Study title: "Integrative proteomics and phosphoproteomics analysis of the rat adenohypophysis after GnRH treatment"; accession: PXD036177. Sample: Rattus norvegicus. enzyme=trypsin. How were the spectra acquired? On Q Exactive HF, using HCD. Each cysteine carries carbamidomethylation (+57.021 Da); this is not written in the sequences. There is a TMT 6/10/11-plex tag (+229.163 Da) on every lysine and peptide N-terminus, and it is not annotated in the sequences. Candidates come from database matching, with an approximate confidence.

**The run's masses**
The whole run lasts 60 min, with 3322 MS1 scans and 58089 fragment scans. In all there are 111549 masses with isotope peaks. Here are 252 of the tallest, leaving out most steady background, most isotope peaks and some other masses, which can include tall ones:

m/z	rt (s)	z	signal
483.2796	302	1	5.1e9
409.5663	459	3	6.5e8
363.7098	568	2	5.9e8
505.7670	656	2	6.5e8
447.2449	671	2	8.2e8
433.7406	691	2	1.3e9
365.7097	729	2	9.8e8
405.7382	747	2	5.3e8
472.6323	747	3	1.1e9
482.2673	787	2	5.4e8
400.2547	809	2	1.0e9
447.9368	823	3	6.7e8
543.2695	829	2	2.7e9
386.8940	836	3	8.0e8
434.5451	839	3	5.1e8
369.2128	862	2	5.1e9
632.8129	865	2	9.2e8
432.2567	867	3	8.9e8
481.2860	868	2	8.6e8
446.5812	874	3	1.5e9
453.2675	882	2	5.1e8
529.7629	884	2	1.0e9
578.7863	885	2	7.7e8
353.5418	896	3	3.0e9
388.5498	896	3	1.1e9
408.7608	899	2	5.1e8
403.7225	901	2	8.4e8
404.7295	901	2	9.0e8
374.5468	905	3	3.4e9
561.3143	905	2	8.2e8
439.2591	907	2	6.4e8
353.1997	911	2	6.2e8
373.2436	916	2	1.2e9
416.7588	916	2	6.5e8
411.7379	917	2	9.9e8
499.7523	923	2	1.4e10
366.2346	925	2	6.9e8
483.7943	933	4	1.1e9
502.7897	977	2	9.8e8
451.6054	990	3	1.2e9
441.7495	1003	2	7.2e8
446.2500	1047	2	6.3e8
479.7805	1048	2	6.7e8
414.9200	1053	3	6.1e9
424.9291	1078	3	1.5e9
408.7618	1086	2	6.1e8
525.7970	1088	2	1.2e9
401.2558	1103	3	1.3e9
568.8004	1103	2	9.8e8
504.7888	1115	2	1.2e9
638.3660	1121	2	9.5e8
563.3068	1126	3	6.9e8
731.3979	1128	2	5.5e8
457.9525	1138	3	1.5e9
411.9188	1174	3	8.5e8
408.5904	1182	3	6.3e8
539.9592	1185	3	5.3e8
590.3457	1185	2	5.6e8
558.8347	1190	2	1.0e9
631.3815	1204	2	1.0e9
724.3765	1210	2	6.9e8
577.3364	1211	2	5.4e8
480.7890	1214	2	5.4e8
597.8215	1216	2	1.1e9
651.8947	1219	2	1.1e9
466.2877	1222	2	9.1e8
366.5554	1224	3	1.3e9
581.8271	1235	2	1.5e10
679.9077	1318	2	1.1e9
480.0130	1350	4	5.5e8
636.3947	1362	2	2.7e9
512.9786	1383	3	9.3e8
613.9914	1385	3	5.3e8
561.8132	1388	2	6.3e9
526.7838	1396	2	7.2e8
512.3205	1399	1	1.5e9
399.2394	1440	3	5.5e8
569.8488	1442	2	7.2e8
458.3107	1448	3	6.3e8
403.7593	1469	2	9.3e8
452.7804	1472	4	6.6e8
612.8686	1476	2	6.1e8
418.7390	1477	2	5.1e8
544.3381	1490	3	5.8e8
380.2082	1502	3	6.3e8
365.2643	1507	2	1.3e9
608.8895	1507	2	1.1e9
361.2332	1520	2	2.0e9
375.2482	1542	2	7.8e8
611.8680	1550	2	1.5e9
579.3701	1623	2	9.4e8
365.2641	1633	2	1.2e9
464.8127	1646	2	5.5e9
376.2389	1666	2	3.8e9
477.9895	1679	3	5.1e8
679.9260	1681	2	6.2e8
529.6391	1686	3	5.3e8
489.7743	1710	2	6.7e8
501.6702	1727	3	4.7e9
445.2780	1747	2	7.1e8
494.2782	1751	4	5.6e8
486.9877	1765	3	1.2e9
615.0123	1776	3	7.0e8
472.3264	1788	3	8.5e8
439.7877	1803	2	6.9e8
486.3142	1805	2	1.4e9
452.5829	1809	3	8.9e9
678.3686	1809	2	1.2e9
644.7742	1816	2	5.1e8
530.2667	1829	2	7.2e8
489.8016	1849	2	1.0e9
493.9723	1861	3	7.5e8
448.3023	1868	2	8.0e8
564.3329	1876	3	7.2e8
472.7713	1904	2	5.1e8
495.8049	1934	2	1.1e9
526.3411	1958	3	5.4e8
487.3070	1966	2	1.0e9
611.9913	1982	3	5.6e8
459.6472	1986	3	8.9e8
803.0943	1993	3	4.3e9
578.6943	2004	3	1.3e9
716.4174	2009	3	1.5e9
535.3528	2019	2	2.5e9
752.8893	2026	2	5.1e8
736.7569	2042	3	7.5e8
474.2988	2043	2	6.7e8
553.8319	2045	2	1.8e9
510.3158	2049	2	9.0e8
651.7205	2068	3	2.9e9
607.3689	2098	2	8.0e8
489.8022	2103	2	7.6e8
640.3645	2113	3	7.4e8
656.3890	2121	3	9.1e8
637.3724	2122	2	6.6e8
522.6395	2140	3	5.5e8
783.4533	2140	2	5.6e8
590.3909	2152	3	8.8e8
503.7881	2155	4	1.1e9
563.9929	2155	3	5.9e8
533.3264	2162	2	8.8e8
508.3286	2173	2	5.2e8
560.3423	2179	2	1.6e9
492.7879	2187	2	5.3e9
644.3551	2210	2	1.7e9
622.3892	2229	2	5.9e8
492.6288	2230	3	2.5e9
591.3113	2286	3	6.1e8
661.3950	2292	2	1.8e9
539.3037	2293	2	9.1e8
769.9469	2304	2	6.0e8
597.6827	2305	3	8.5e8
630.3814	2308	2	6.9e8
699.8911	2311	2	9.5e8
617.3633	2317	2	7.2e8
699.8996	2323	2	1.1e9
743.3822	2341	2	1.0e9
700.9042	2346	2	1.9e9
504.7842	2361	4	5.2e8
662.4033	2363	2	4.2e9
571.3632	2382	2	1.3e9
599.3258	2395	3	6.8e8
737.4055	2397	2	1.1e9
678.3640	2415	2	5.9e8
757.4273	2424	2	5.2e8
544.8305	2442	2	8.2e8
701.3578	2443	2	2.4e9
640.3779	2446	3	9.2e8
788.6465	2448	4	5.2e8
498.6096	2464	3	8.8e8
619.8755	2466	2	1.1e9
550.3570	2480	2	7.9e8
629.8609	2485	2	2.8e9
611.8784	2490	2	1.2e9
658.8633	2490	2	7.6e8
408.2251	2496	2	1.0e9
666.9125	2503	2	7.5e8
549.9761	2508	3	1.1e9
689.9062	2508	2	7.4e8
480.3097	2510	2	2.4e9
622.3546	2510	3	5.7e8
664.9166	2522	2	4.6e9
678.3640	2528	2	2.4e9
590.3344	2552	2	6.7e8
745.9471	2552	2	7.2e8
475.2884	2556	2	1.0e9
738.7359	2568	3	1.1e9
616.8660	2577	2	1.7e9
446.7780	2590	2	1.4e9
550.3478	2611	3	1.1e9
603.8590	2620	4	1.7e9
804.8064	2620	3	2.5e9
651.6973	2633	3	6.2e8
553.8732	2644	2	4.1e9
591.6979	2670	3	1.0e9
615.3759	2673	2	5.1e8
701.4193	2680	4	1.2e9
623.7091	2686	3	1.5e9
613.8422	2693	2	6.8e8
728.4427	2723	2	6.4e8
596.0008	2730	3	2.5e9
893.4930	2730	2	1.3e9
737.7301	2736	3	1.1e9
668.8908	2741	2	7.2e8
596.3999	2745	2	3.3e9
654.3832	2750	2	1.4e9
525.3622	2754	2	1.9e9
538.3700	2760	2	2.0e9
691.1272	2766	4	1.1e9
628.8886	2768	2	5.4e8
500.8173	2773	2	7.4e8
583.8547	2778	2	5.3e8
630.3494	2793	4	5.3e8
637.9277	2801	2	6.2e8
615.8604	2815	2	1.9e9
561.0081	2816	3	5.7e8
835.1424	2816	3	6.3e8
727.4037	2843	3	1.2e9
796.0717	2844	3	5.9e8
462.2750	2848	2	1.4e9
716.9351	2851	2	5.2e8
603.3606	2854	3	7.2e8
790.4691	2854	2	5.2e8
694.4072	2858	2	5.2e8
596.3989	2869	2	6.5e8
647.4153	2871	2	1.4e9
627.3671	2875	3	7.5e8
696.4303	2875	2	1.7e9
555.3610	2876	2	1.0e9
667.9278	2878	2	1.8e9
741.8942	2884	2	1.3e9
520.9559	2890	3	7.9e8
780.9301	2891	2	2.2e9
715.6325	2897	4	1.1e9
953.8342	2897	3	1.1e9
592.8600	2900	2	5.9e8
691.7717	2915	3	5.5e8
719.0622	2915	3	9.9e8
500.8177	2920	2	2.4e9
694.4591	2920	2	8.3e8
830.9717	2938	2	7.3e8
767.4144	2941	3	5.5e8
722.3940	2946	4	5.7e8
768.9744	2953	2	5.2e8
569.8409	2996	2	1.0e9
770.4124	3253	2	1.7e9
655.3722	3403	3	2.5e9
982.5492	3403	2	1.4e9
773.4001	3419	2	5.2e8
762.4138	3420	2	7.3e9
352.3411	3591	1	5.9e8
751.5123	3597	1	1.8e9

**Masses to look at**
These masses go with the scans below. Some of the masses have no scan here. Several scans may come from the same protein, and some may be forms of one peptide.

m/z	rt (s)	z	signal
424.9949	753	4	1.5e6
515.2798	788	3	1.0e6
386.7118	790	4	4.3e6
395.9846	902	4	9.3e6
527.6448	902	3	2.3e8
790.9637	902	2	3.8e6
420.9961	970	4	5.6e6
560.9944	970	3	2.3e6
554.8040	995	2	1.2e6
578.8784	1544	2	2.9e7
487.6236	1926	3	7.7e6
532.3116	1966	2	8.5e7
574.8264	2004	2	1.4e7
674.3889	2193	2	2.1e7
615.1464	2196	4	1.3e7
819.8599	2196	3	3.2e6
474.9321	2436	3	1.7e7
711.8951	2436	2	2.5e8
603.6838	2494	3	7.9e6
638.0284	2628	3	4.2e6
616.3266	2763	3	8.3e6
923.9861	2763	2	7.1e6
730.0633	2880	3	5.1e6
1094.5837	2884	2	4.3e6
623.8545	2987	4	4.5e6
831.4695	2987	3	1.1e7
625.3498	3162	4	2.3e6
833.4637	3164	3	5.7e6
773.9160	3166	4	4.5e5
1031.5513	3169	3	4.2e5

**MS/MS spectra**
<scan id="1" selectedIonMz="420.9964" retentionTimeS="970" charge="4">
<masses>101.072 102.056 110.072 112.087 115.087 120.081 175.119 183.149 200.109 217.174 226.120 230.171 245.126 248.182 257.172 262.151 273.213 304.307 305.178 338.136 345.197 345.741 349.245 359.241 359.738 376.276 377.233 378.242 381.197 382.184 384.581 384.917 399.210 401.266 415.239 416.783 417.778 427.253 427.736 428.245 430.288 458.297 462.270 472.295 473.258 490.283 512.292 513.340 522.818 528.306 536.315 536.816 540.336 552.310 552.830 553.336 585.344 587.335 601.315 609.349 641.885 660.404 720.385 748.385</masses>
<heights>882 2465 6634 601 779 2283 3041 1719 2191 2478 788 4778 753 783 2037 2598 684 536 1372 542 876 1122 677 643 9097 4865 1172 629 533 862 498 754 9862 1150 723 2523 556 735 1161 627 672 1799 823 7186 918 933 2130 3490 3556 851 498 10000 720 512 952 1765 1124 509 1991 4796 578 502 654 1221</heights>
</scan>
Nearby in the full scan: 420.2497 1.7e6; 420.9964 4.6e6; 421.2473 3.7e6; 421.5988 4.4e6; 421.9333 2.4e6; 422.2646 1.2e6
Ion assignments:
* 175.119 = y1
* 262.151 = y2
* 399.210 = y3
* 200.109 = y3^2
* 512.292 = y4
* 609.349 = y5
* 305.178 = y5^2
* 359.738 = b2^2
* 472.295 = b4^2
* 536.816 = b5^2
* 585.344 = b6^2
* 641.885 = b7^2
* 245.126 = y2-17
* 381.197 = y3-18
* 382.184 = y3-17
* 720.385 = y6-18
* 528.306 = b5-17^2
* 226.120 = int. PQ
* 101.072 = imm Q
* 102.056 = imm E
* 110.072 = imm H
* 112.087 = imm R-17
* 230.171 = whole tag
Match: MKPQEPIHSR (99%)

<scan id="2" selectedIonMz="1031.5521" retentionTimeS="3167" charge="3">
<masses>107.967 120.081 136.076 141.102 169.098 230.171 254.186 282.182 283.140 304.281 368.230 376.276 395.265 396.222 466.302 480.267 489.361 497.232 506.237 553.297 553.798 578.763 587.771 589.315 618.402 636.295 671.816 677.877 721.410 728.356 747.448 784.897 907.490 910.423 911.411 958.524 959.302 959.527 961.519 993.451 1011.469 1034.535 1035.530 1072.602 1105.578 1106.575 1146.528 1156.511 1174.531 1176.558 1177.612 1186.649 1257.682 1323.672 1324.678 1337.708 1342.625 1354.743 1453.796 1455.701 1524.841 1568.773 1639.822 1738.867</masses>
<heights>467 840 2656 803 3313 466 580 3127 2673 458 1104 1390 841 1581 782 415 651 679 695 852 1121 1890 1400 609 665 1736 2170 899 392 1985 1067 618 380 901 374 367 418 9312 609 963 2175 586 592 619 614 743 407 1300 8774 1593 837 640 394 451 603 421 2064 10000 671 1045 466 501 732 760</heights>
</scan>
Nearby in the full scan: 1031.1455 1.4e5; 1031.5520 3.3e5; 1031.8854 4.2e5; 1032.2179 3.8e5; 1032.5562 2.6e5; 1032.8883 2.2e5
Ion assignments:
* 376.276 = y1
* 489.361 = y2
* 618.402 = y3
* 747.448 = y4
* 959.527 = y6
* 480.267 = y6^2
* 1072.602 = y7
* 1186.649 = y8
* 1257.682 = y9
* 1354.743 = y10
* 677.877 = y10^2
* 1453.796 = y11
* 1524.841 = y12
* 910.423 = b5
* 1011.469 = b6
* 1174.531 = b7
* 1342.625 = b9
* 1455.701 = b10
* 1568.773 = b11
* 1639.822 = b12
* 1738.867 = b13
* 1337.708 = y10-17
* 993.451 = b6-18
* 1156.511 = b7-18
* 1146.528 = a7
* 141.102 = int. PA-28
* 169.098 = int. PA
* 282.182 = int. PAL
* 283.140 = int. PAN
* 395.265 = int. PALL
* 396.222 = int. PANI
* 466.302 = int. PALLA
* 136.076 = imm Y
* 230.171 = whole tag
Match: YELCDTYPALLAVPANIPDEELK (99%)

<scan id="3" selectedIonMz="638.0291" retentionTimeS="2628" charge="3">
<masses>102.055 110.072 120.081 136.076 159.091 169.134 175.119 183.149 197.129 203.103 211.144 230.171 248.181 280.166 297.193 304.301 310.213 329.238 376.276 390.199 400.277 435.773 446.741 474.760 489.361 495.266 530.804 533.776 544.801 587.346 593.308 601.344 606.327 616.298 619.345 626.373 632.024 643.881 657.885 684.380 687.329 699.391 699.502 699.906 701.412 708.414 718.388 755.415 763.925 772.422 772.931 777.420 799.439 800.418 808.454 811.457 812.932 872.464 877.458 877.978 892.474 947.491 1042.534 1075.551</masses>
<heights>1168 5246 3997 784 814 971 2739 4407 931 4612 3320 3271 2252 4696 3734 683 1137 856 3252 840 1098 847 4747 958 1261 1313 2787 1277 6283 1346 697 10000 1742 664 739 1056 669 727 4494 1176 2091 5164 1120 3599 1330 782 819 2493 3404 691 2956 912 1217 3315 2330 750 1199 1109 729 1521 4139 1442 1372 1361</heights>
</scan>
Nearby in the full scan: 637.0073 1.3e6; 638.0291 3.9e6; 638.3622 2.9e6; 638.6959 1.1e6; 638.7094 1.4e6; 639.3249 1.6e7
Ion assignments:
* 175.119 = y1
* 701.412 = y6
* 1042.534 = y9
* 435.773 = b6^2
* 606.327 = b9^2
* 684.380 = b11^2
* 777.420 = b12^2
* 812.932 = b13^2
* 632.024 = prec-18^3
* 102.055 = imm E
* 159.091 = imm W
* 230.171 = whole tag
Match: GNLSLRPEDGVWALR (95%)

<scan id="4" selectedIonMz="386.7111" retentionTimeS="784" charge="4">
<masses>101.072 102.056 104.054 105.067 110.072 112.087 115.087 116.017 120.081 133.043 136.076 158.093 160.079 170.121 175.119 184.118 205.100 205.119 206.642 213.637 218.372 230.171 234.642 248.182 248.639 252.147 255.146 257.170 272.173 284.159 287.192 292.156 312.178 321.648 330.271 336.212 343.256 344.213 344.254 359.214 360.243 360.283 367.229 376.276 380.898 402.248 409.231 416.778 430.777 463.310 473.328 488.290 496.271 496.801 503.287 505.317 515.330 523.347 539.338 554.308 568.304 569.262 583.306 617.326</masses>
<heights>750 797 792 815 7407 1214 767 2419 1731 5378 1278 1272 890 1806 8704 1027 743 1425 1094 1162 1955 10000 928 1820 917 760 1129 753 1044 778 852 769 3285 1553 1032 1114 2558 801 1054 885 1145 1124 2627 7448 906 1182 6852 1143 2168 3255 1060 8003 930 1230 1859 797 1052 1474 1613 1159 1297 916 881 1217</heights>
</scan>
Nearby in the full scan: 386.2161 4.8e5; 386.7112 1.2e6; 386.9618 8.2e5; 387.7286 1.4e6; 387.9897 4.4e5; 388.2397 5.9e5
Ion assignments:
* 175.119 = y1
* 312.178 = y2
* 409.231 = y3
* 205.119 = y3^2
* 569.262 = y4
* 343.256 = b1
* 503.287 = b2
* 430.777 = b3^2
* 488.290 = b4^2
* 568.304 = b5^2
* 158.093 = y1-17
* 110.072 = imm H
* 112.087 = imm R-17
* 133.043 = imm C(cam)
* 230.171 = whole tag
Match: ICKDCPHR (99%)

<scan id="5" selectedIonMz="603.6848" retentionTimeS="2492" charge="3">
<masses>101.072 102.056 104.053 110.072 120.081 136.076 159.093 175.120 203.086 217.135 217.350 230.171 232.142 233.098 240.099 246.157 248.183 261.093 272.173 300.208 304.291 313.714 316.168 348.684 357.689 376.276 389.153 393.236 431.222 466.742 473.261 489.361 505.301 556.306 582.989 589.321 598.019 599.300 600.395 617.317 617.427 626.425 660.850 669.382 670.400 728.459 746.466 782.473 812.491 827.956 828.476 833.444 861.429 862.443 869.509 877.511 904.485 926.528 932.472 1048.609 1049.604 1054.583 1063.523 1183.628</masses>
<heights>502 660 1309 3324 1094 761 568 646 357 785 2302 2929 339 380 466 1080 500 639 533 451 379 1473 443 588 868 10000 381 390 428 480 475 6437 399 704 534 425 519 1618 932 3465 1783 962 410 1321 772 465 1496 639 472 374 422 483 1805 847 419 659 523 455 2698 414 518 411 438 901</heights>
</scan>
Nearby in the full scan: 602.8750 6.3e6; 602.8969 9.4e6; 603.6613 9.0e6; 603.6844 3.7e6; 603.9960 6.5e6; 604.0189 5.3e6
Ion assignments:
* 376.276 = y1
* 489.361 = y2
* 626.425 = y3
* 313.714 = y3^2
* 812.491 = y5
* 393.236 = b1
* 556.306 = b2
* 669.382 = b3
* 782.473 = b4
* 869.509 = b5
* 926.528 = b6
* 1054.583 = b8
* 1183.628 = b9
* 660.850 = b10^2
* 598.019 = prec-17^3
* 102.056 = imm E
* 110.072 = imm H
* 136.076 = imm Y
* 230.171 = whole tag
Match: YYLLSGAGEHLK (99%)

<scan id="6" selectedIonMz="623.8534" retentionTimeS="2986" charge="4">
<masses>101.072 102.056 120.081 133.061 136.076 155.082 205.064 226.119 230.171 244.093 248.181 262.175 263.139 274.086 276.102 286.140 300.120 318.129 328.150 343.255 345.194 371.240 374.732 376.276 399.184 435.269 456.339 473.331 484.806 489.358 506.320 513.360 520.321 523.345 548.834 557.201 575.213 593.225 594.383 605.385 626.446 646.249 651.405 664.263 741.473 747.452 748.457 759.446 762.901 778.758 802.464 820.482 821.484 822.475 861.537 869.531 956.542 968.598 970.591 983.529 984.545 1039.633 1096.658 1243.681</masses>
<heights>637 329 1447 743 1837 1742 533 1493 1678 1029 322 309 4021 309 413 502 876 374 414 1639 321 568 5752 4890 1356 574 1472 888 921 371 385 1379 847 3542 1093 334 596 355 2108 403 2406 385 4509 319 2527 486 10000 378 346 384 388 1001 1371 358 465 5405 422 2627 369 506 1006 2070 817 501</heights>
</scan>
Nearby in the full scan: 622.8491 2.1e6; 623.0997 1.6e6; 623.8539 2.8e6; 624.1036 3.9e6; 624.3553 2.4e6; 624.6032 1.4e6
Ion assignments:
* 376.276 = y1
* 523.345 = y2
* 262.175 = y2^2
* 594.383 = y3
* 651.405 = y4
* 748.457 = y5
* 374.732 = y5^2
* 861.537 = y6
* 762.901 = y13^2
* 343.255 = b1
* 456.339 = b2
* 513.360 = b3
* 626.446 = b4
* 741.473 = b5
* 869.531 = b6
* 968.598 = b7
* 1039.633 = b8
* 1096.658 = b9
* 1243.681 = b10
* 506.320 = y2-17
* 155.082 = int. PG
* 205.064 = int. GM[Oxidation]
* 226.119 = int. PGA
* 244.093 = int. DQ
* 276.102 = int. AGM[Oxidation]
* 286.140 = int. GLD
* 300.120 = int. SET-18
* 318.129 = int. SET
* 101.072 = imm Q
* 102.056 = imm E
* 120.081 = imm F
* 230.171 = whole tag
Match: IIGLDQVAGM[Oxidation]SETALPGAFK (99%)

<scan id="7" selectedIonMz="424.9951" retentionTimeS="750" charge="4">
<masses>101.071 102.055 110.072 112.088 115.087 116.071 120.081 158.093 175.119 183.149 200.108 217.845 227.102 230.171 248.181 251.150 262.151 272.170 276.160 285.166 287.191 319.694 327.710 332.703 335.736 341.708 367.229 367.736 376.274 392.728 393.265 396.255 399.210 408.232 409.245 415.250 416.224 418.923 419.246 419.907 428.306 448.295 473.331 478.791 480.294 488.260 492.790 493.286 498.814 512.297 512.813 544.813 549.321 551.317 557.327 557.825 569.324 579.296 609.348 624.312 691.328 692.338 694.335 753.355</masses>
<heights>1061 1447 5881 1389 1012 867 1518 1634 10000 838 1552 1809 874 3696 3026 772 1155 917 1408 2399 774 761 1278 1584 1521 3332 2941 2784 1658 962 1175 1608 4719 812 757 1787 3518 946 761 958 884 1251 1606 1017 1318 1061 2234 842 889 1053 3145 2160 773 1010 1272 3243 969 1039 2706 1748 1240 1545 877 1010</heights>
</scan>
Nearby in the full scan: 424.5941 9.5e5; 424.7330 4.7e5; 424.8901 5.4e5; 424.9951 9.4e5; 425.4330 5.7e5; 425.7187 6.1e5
Against scan 1, the neutral mass is about 15.99 Da heavier. Shared peaks include scan 1's y1, y2, y3, y3^2, y4 and y5. Shifted by that mass, divided by the ion's charge: scan 1's b2^2 to 367.736, b4^2 to 480.294, b5^2 to 544.813.
Ion assignments:
* 175.119 = y1
* 262.151 = y2
* 399.210 = y3
* 200.108 = y3^2
* 512.297 = y4
* 609.348 = y5
* 367.736 = b2^2
* 480.294 = b4^2
* 544.813 = b5^2
* 158.093 = y1-17
* 101.071 = imm Q
* 102.055 = imm E
* 110.072 = imm H
* 112.088 = imm R-17
* 230.171 = whole tag
Match: M[Oxidation]KPQEPIHSR (99%)

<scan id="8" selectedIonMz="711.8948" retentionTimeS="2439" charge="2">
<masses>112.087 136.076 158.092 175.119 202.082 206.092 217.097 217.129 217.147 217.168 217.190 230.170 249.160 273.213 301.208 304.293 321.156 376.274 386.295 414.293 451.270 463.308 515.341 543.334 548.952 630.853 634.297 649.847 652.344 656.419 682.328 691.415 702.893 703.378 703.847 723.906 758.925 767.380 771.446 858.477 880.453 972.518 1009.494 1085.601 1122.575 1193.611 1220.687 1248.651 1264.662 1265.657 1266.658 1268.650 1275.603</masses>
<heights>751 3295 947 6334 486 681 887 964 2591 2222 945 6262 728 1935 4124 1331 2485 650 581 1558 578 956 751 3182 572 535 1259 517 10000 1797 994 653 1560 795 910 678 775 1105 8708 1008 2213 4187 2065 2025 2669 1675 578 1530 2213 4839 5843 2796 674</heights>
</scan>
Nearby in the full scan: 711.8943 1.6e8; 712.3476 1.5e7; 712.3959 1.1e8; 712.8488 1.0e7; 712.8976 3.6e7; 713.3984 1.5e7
Ion assignments:
* 175.119 = y1
* 451.270 = y3
* 652.344 = y5
* 880.453 = y7
* 1009.494 = y8
* 1122.575 = y9
* 301.208 = b1
* 414.293 = b2
* 543.334 = b3
* 656.419 = b4
* 771.446 = b5
* 858.477 = b6
* 972.518 = b7
* 1085.601 = b8
* 158.092 = y1-17
* 321.156 = y2-17
* 273.213 = a1
* 386.295 = a2
* 515.341 = a3
* 702.893 = prec-18^2
* 703.378 = prec-17^2
* 202.082 = int. SN
* 112.087 = imm R-17
* 136.076 = imm Y
* 230.170 = whole tag
Match: ALELDSNLYR (99%)

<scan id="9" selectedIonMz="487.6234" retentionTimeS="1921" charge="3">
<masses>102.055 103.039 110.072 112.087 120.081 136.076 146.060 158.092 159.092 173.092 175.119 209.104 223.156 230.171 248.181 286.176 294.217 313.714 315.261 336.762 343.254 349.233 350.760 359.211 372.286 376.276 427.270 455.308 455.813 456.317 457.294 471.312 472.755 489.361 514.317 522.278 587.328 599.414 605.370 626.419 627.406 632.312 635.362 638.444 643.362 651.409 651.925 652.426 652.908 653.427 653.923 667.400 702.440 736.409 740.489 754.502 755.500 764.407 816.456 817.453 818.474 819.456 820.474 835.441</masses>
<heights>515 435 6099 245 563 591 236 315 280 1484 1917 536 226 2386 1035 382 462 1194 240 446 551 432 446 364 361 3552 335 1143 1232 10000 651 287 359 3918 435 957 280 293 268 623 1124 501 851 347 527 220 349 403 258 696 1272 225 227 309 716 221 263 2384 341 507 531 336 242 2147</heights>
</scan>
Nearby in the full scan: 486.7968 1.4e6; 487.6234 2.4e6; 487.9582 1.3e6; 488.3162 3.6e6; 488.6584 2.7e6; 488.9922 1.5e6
Ion assignments:
* 376.276 = y1
* 489.361 = y2
* 626.419 = y3
* 313.714 = y3^2
* 349.233 = y4^2
* 359.211 = b1
* 522.278 = b2
* 635.362 = b3
* 764.407 = b4
* 835.441 = b5
* 736.409 = a4
* 102.055 = imm E
* 110.072 = imm H
* 136.076 = imm Y
* 230.171 = whole tag
Match: EYLEAHLK (99%)

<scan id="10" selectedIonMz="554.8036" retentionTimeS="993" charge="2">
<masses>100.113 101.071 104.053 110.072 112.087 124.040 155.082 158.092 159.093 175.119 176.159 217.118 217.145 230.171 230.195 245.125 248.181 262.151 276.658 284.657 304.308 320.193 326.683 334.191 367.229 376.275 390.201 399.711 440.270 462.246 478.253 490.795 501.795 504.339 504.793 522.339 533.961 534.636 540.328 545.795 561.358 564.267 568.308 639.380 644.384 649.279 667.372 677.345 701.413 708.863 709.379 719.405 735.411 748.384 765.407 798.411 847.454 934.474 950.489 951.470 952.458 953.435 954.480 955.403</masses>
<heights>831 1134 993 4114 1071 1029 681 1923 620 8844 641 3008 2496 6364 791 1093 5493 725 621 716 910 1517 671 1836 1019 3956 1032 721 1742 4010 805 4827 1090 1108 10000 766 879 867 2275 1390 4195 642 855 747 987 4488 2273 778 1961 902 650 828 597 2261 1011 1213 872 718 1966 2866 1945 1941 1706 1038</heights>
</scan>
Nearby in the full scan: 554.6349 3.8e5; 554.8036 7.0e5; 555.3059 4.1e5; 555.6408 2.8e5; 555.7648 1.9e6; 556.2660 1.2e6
Ion assignments:
* 175.119 = y1
* 262.151 = y2
* 719.405 = y7
* 390.201 = b1
* 564.267 = b3
* 677.345 = b4
* 748.384 = b5
* 847.454 = b6
* 934.474 = b7
* 158.092 = y1-17
* 245.125 = y2-17
* 545.795 = prec-18^2
* 112.087 = imm R-17
* 230.171 = whole tag
Match: CSSIAVSR (99%)

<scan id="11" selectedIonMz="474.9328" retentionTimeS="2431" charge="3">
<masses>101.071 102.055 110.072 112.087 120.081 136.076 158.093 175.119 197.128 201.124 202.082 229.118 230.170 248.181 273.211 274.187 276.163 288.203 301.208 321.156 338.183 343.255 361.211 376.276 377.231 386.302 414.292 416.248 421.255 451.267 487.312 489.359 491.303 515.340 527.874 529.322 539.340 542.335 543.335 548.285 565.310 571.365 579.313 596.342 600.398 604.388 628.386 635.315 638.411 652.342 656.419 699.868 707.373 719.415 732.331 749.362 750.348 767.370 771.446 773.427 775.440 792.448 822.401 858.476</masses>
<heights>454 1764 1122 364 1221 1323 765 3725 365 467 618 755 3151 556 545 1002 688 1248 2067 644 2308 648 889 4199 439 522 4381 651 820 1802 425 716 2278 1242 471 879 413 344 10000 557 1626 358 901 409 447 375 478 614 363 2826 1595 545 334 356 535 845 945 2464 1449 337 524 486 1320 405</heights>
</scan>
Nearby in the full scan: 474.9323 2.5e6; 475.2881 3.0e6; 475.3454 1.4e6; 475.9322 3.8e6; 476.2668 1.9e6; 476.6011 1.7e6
The same neutral mass as scan 8, in a different charge state and at about the same time. Recurring here: scan 8's b2, b3, b4, b5, b6, y1, y3 and y5.
Ion assignments:
* 175.119 = y1
* 338.183 = y2
* 451.267 = y3
* 565.310 = y4
* 652.342 = y5
* 767.370 = y6
* 301.208 = b1
* 414.292 = b2
* 543.335 = b3
* 656.419 = b4
* 771.446 = b5
* 858.476 = b6
* 158.093 = y1-17
* 321.156 = y2-17
* 548.285 = y4-17
* 635.315 = y5-17
* 749.362 = y6-18
* 750.348 = y6-17
* 638.411 = b4-18
* 273.211 = a1
* 515.340 = a3
* 201.124 = int. LD-28
* 202.082 = int. SN
* 229.118 = int. LD
* 102.055 = imm E
* 112.087 = imm R-17
* 136.076 = imm Y
* 230.170 = whole tag
Match: ALELDSNLYR (99%)

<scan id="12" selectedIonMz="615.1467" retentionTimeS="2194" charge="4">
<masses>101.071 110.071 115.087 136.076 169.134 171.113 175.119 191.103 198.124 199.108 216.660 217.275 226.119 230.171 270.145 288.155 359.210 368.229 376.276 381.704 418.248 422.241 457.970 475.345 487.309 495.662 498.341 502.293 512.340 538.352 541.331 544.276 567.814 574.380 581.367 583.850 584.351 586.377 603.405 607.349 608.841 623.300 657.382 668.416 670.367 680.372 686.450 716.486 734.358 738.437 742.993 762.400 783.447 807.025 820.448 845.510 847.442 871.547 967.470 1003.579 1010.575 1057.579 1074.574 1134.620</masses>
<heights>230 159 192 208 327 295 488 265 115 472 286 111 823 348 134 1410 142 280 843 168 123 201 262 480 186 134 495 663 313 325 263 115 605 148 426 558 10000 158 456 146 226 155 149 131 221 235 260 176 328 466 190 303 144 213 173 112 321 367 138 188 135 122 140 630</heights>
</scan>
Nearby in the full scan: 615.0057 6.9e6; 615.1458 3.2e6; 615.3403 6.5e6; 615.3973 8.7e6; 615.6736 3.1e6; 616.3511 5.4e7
Ion assignments:
* 376.276 = y1
* 475.345 = y2
* 603.405 = y3
* 716.486 = y4
* 686.450 = b6^2
* 457.970 = b6^3
* 742.993 = b7^2
* 495.662 = b7^3
* 807.025 = b8^2
* 538.352 = b8^3
* 871.547 = b9^2
* 581.367 = b9^3
* 586.377 = y3-17
* 101.071 = imm Q
* 230.171 = whole tag
Match: KKVEAQLQELQVK (90%)

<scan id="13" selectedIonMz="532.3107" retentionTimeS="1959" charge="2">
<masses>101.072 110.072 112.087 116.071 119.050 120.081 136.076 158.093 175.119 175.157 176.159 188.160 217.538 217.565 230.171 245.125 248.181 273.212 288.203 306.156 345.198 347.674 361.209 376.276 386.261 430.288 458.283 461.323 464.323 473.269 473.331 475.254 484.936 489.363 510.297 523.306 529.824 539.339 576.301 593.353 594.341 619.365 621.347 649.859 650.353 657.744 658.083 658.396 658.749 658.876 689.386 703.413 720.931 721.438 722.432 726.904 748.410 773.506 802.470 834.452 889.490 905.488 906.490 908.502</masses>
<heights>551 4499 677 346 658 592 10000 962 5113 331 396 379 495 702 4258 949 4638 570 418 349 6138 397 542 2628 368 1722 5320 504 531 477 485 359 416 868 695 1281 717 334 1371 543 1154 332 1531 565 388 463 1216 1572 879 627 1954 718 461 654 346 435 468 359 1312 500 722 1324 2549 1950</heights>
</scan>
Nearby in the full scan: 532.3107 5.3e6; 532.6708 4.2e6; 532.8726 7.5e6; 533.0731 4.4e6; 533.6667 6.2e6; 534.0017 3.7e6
Ion assignments:
* 175.119 = y1
* 703.413 = y6
* 361.209 = b1
* 475.254 = b2
* 576.301 = b3
* 689.386 = b4
* 802.470 = b5
* 158.093 = y1-17
* 245.125 = y2-17
* 523.306 = prec-18^2
* 112.087 = imm R-17
* 230.171 = whole tag
Match: MNTLLSR (80%)

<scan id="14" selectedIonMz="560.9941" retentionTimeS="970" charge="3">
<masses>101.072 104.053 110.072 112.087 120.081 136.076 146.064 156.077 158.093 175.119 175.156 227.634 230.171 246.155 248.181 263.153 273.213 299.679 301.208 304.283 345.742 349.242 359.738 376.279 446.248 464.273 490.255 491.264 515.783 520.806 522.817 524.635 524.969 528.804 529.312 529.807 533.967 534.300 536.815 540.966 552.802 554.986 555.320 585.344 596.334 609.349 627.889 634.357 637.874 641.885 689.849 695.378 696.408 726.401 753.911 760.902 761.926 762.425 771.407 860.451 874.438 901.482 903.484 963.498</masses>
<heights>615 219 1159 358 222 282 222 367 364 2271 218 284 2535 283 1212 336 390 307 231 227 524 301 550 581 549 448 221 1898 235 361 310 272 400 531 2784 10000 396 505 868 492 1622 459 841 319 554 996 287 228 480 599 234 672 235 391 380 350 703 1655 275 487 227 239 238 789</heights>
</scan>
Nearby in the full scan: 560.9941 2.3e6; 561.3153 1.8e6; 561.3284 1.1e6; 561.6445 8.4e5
The same neutral mass as scan 1, in a different charge state and at about the same time. Recurring here: scan 1's b2^2, b5^2, b6^2, b7^2, y1 and y5.
Ion assignments:
* 175.119 = y1
* 609.349 = y5
* 963.498 = y8
* 359.738 = b2^2
* 536.815 = b5^2
* 585.344 = b6^2
* 641.885 = b7^2
* 158.093 = y1-17
* 554.986 = prec-18^3
* 555.320 = prec-17^3
* 101.072 = imm Q
* 104.053 = imm M
* 110.072 = imm H
* 112.087 = imm R-17
* 230.171 = whole tag
Match: MKPQEPIHSR (99%)

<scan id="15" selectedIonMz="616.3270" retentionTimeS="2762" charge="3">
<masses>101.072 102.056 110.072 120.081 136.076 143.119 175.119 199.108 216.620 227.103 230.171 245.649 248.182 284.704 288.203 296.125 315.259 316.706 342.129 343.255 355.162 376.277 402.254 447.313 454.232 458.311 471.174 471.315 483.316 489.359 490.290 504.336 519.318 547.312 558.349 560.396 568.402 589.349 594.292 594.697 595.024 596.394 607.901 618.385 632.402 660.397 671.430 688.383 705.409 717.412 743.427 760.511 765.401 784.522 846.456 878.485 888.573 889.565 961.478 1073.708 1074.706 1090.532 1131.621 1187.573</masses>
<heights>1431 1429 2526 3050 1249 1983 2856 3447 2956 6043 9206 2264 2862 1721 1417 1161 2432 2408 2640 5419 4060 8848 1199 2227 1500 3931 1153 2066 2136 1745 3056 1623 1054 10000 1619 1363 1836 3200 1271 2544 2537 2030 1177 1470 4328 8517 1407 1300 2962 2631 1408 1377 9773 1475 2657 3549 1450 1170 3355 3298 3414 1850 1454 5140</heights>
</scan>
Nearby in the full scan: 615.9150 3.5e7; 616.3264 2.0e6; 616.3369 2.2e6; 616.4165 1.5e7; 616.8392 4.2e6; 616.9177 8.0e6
Ion assignments:
* 175.119 = y1
* 288.203 = y2
* 458.311 = y4
* 589.349 = y5
* 717.412 = y6
* 846.456 = y7
* 961.478 = y8
* 1187.573 = y10
* 594.292 = y10^2
* 343.255 = b1
* 490.290 = b2
* 547.312 = b3
* 660.397 = b4
* 483.316 = b3-64
* 596.394 = b4-64
* 315.259 = a1
* 519.318 = a3
* 632.402 = a4
* 342.129 = int. PED
* 471.174 = int. PEDE
* 101.072 = imm Q
* 102.056 = imm E
* 230.171 = whole tag
Match: IM[Oxidation]GIPEDEQMGLLR (99%)

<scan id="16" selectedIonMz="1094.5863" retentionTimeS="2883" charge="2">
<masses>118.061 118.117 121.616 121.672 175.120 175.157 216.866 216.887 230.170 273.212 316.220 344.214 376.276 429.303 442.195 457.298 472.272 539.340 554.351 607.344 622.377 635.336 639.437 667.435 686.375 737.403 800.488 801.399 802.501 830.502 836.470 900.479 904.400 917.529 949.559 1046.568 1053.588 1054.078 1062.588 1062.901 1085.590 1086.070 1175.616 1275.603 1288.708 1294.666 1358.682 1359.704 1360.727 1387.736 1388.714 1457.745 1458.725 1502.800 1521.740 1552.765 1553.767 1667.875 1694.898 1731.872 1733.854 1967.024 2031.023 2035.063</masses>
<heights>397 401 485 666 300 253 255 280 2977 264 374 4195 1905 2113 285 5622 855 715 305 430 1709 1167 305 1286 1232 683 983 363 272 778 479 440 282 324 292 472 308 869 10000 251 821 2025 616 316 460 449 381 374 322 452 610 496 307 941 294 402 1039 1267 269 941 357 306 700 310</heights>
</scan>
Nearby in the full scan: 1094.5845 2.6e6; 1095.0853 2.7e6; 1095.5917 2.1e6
Ion assignments:
* 376.276 = y1
* 539.340 = y2
* 686.375 = y3
* 801.399 = y4
* 900.479 = y5
* 1358.682 = y9
* 1521.740 = y10
* 1731.872 = y12
* 344.214 = b1
* 457.298 = b2
* 554.351 = b3
* 667.435 = b4
* 830.502 = b5
* 917.529 = b6
* 1046.568 = b7
* 1175.616 = b8
* 1288.708 = b9
* 1502.800 = b11
* 622.377 = y3-64
* 737.403 = y4-64
* 836.470 = y5-64
* 949.559 = y6-64
* 1294.666 = y9-64
* 1457.745 = y10-64
* 1667.875 = y12-64
* 316.220 = a1
* 429.303 = a2
* 639.437 = a4
* 802.501 = a5
* 1062.588 = prec-64^2
* 1085.590 = prec-18^2
* 1086.070 = prec-17^2
* 230.170 = whole tag
Match: NLPIYSEEIVDM[Oxidation]YK (99%)

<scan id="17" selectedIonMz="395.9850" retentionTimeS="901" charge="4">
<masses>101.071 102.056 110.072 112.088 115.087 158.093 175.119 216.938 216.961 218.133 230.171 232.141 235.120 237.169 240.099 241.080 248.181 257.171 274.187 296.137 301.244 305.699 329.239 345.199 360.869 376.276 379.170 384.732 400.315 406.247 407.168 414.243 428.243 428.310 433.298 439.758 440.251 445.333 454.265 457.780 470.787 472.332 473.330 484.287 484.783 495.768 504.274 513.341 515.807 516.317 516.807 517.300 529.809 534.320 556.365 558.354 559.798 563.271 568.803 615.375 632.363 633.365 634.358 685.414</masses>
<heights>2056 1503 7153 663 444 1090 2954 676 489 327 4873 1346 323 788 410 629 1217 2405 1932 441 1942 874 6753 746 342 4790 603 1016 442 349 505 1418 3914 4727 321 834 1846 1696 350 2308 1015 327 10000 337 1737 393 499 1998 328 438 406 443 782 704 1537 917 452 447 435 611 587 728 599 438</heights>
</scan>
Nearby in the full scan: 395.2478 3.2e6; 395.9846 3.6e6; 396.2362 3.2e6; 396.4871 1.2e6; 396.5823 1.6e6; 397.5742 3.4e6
Ion assignments:
* 376.276 = y1
* 473.330 = y2
* 237.169 = y2^2
* 305.699 = y3^2
* 384.732 = y5^2
* 329.239 = b1
* 428.310 = b2
* 556.365 = b3
* 685.414 = b4
* 439.758 = y6-18^2
* 440.251 = y6-17^2
* 504.274 = y7-18^2
* 568.803 = y8-17^2
* 301.244 = a1
* 400.315 = a2
* 235.120 = int. HP
* 296.137 = int. GTH
* 101.071 = imm Q
* 102.056 = imm E
* 110.072 = imm H
* 230.171 = whole tag
Match: VVQEQGTHPK (99%)

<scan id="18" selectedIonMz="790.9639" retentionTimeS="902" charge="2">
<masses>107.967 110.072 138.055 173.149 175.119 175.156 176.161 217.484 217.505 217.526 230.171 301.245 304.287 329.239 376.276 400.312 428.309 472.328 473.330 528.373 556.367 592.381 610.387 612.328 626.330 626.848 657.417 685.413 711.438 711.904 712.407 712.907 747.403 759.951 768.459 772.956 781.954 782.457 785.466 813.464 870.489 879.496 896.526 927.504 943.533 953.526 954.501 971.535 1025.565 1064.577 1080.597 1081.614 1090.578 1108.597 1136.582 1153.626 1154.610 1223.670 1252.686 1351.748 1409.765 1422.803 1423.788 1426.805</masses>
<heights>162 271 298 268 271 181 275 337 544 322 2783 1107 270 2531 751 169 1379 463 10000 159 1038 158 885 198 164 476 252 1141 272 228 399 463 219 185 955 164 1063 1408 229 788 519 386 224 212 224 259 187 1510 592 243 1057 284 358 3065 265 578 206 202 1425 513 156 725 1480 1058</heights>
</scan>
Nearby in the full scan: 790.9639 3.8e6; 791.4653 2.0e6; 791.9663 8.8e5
The same neutral mass as scan 17, in a different charge state and at about the same time. The peaks in common include that scan's b1, b2, b3, b4, y1 and y2.
Ion assignments:
* 376.276 = y1
* 473.330 = y2
* 610.387 = y3
* 711.438 = y4
* 768.459 = y5
* 896.526 = y6
* 1025.565 = y7
* 1153.626 = y8
* 1252.686 = y9
* 626.848 = y9^2
* 329.239 = b1
* 428.309 = b2
* 556.367 = b3
* 685.413 = b4
* 813.464 = b5
* 870.489 = b6
* 971.535 = b7
* 1108.597 = b8
* 592.381 = y3-18
* 879.496 = y6-17
* 1136.582 = y8-17
* 953.526 = b7-18
* 954.501 = b7-17
* 1090.578 = b8-18
* 301.245 = a1
* 400.312 = a2
* 528.373 = a3
* 657.417 = a4
* 1080.597 = a8
* 781.954 = prec-18^2
* 782.457 = prec-17^2
* 110.072 = imm H
* 230.171 = whole tag
Match: VVQEQGTHPK (99%)

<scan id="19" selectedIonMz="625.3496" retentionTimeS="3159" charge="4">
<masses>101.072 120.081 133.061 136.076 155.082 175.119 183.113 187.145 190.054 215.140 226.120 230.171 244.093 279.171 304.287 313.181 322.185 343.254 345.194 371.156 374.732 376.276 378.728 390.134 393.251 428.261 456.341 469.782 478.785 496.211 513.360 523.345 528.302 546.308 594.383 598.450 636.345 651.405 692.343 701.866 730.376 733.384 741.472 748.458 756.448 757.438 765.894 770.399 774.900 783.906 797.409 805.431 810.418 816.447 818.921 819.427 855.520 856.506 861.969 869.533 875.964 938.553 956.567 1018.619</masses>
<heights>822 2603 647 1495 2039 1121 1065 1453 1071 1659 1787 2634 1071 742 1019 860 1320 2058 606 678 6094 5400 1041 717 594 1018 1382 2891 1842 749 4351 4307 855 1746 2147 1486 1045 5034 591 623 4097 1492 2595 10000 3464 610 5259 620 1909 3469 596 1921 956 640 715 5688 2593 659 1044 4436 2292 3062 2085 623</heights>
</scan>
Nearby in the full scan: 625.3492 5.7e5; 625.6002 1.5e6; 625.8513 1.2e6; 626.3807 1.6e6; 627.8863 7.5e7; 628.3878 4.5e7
Compared with scan 6, the neutral mass is about 5.98 Da heavier. Shared peaks include scan 6's b5, b6, y1, y2, y3, y4, y5 and y5^2. Shifted by that mass, divided by the ion's charge: that scan's y13^2 to 765.894.
Ion assignments:
* 376.276 = y1
* 523.345 = y2
* 594.383 = y3
* 651.405 = y4
* 748.458 = y5
* 374.732 = y5^2
* 636.345 = y10^2
* 701.866 = y11^2
* 730.376 = y12^2
* 765.894 = y13^2
* 343.254 = b1
* 456.341 = b2
* 513.360 = b3
* 741.472 = b5
* 869.533 = b6
* 155.082 = int. PG
* 226.120 = int. PGA
* 244.093 = int. DQ
* 101.072 = imm Q
* 120.081 = imm F
* 230.171 = whole tag
Match: IIGLDQVAGMSETALPGAFK, carrying a sodium ion in place of a proton (+21.982 Da) at an undetermined site (90%)

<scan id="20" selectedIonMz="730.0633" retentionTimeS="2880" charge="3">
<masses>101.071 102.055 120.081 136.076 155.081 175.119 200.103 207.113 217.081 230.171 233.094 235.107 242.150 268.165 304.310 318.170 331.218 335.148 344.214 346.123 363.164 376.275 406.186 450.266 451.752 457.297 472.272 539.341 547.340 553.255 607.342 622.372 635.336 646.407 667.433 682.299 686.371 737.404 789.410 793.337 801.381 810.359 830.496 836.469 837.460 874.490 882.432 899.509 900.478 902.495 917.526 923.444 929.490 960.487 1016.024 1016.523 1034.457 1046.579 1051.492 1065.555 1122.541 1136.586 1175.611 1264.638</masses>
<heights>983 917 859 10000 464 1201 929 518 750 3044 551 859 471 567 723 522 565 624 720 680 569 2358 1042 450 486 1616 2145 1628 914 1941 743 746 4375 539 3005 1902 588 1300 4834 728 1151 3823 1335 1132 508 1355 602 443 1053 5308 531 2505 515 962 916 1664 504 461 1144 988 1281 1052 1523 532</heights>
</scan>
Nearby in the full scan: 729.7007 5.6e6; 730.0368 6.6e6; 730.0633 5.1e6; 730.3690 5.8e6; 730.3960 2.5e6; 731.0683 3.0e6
Same neutral mass as scan 16, at another charge and at about the same time. Shared peaks include scan 16's b5, b6, b7, b8, y1, y2, y3 and y5.
Ion assignments:
* 376.275 = y1
* 539.341 = y2
* 686.371 = y3
* 900.478 = y5
* 344.214 = b1
* 457.297 = b2
* 667.433 = b4
* 830.496 = b5
* 917.526 = b6
* 1046.579 = b7
* 1175.611 = b8
* 622.372 = y3-64
* 737.404 = y4-64
* 836.469 = y5-64
* 899.509 = b6-18
* 346.123 = int. SEE
* 102.055 = imm E
* 136.076 = imm Y
* 230.171 = whole tag
Match: NLPIYSEEIVDM[Oxidation]YK (99%)
Further peaks fit a co-eluting peptide: NQYPGLYAQLQEFACR (3+), giving y1 175.119, y2 335.148, y3 406.186, b2 472.272, y4 553.255, b3 635.336, y5 682.299, b5 789.410, y6 810.359, b6 902.495, y7 923.444, y8 1051.492, b7 1065.555, y9 1122.541, b8 1136.586

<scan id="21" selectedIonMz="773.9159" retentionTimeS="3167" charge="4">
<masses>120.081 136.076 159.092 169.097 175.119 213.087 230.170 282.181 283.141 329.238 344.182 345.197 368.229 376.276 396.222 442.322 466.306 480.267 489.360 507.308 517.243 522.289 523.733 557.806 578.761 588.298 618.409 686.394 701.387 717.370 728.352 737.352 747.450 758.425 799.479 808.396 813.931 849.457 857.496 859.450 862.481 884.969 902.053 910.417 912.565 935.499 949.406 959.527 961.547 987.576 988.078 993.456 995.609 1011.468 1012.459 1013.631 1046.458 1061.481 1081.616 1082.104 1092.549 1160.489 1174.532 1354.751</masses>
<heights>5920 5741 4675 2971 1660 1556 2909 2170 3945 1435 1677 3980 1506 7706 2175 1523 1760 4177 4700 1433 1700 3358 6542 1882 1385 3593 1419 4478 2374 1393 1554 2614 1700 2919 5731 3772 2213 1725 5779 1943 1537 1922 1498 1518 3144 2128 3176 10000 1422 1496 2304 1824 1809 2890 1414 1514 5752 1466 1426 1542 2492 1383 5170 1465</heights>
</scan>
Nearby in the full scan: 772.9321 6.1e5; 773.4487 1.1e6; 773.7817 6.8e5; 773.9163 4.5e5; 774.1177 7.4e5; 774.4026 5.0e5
Same neutral mass as scan 2, at another charge and at about the same time. The peaks in common include that scan's b7, y1, y2, y3, y4, y6, y6^2 and y10.
Ion assignments:
* 376.276 = y1
* 489.360 = y2
* 618.409 = y3
* 747.450 = y4
* 862.481 = y5
* 959.527 = y6
* 480.267 = y6^2
* 1354.751 = y10
* 910.417 = b5
* 1011.468 = b6
* 1174.532 = b7
* 993.456 = b6-18
* 282.181 = int. PAL
* 283.141 = int. PAN
* 396.222 = int. PANI
* 466.306 = int. PALLA
* 136.076 = imm Y
* 230.170 = whole tag
Match: YELCDTYPALLAVPANIPDEELK (90%)

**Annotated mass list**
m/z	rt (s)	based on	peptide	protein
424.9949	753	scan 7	M[Oxidation]KPQEPIHSR	Mtmr2
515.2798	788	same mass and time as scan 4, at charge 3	ICKDCPHR	Usp24
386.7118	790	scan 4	ICKDCPHR	Usp24
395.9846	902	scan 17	VVQEQGTHPK	Myh9
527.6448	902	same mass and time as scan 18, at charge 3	VVQEQGTHPK	Myh9
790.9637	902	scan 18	VVQEQGTHPK	Myh9
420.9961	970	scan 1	MKPQEPIHSR	Mtmr2
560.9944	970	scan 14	MKPQEPIHSR	Mtmr2
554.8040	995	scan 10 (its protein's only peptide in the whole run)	CSSIAVSR	Hps5 (rests on one peptide)
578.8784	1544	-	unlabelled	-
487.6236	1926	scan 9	EYLEAHLK	Usp24
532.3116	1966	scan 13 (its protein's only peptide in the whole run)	MNTLLSR (uncertain)	Spcs3, if the peptide is right (rests on one peptide)
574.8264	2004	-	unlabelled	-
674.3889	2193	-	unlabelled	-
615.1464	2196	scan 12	KKVEAQLQELQVK	Myh9
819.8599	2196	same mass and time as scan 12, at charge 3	KKVEAQLQELQVK	Myh9
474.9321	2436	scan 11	ALELDSNLYR	Myh9
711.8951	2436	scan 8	ALELDSNLYR	Myh9
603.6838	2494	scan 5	YYLLSGAGEHLK	Myh9
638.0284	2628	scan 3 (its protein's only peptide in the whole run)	GNLSLRPEDGVWALR	Trim26 (rests on one peptide)
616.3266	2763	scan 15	IM[Oxidation]GIPEDEQMGLLR	Myh9
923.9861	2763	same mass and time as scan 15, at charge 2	IM[Oxidation]GIPEDEQMGLLR	Myh9
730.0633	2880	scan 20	NLPIYSEEIVDM[Oxidation]YK	Myh9
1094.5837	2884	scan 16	NLPIYSEEIVDM[Oxidation]YK	Myh9
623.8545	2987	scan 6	IIGLDQVAGM[Oxidation]SETALPGAFK	Myh9
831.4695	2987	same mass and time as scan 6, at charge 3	IIGLDQVAGM[Oxidation]SETALPGAFK	Myh9
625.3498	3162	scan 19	IIGLDQVAGMSETALPGAFK + a sodium ion in place of a proton (+21.982 Da) (site open)	Myh9
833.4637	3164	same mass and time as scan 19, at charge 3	IIGLDQVAGMSETALPGAFK with a sodium ion in place of a proton (+21.982 Da); the site is not settled	Myh9
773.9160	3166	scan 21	YELCDTYPALLAVPANIPDEELK	Mtmr2
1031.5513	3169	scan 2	YELCDTYPALLAVPANIPDEELK	Mtmr2

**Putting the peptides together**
- Scans 1, 2, 7, 14 and 21: 2 peptides of Phosphatidylinositol-3,5-bisphosphate 3-phosphatase MTMR2 (Mtmr2, A6JN73). These scans cover residues 234-256 and 587-596 of its 643 residues.
- Scans 4 and 9: 2 peptides of ubiquitinyl hydrolase 1 (Usp24, A0A8I6A2B7). These scans cover residues 723-730 and 1828-1835 of its 2637 residues.
- Scans 5, 6, 8, 11, 12, 15, 16, 17, 18, 19 and 20: 7 peptides of Myosin-9 (Myh9, Q62812). These scans cover residues 126-139, 278-289, 328-341, 546-555, 618-637, 746-755 and 1248-1260 of its 1961 residues.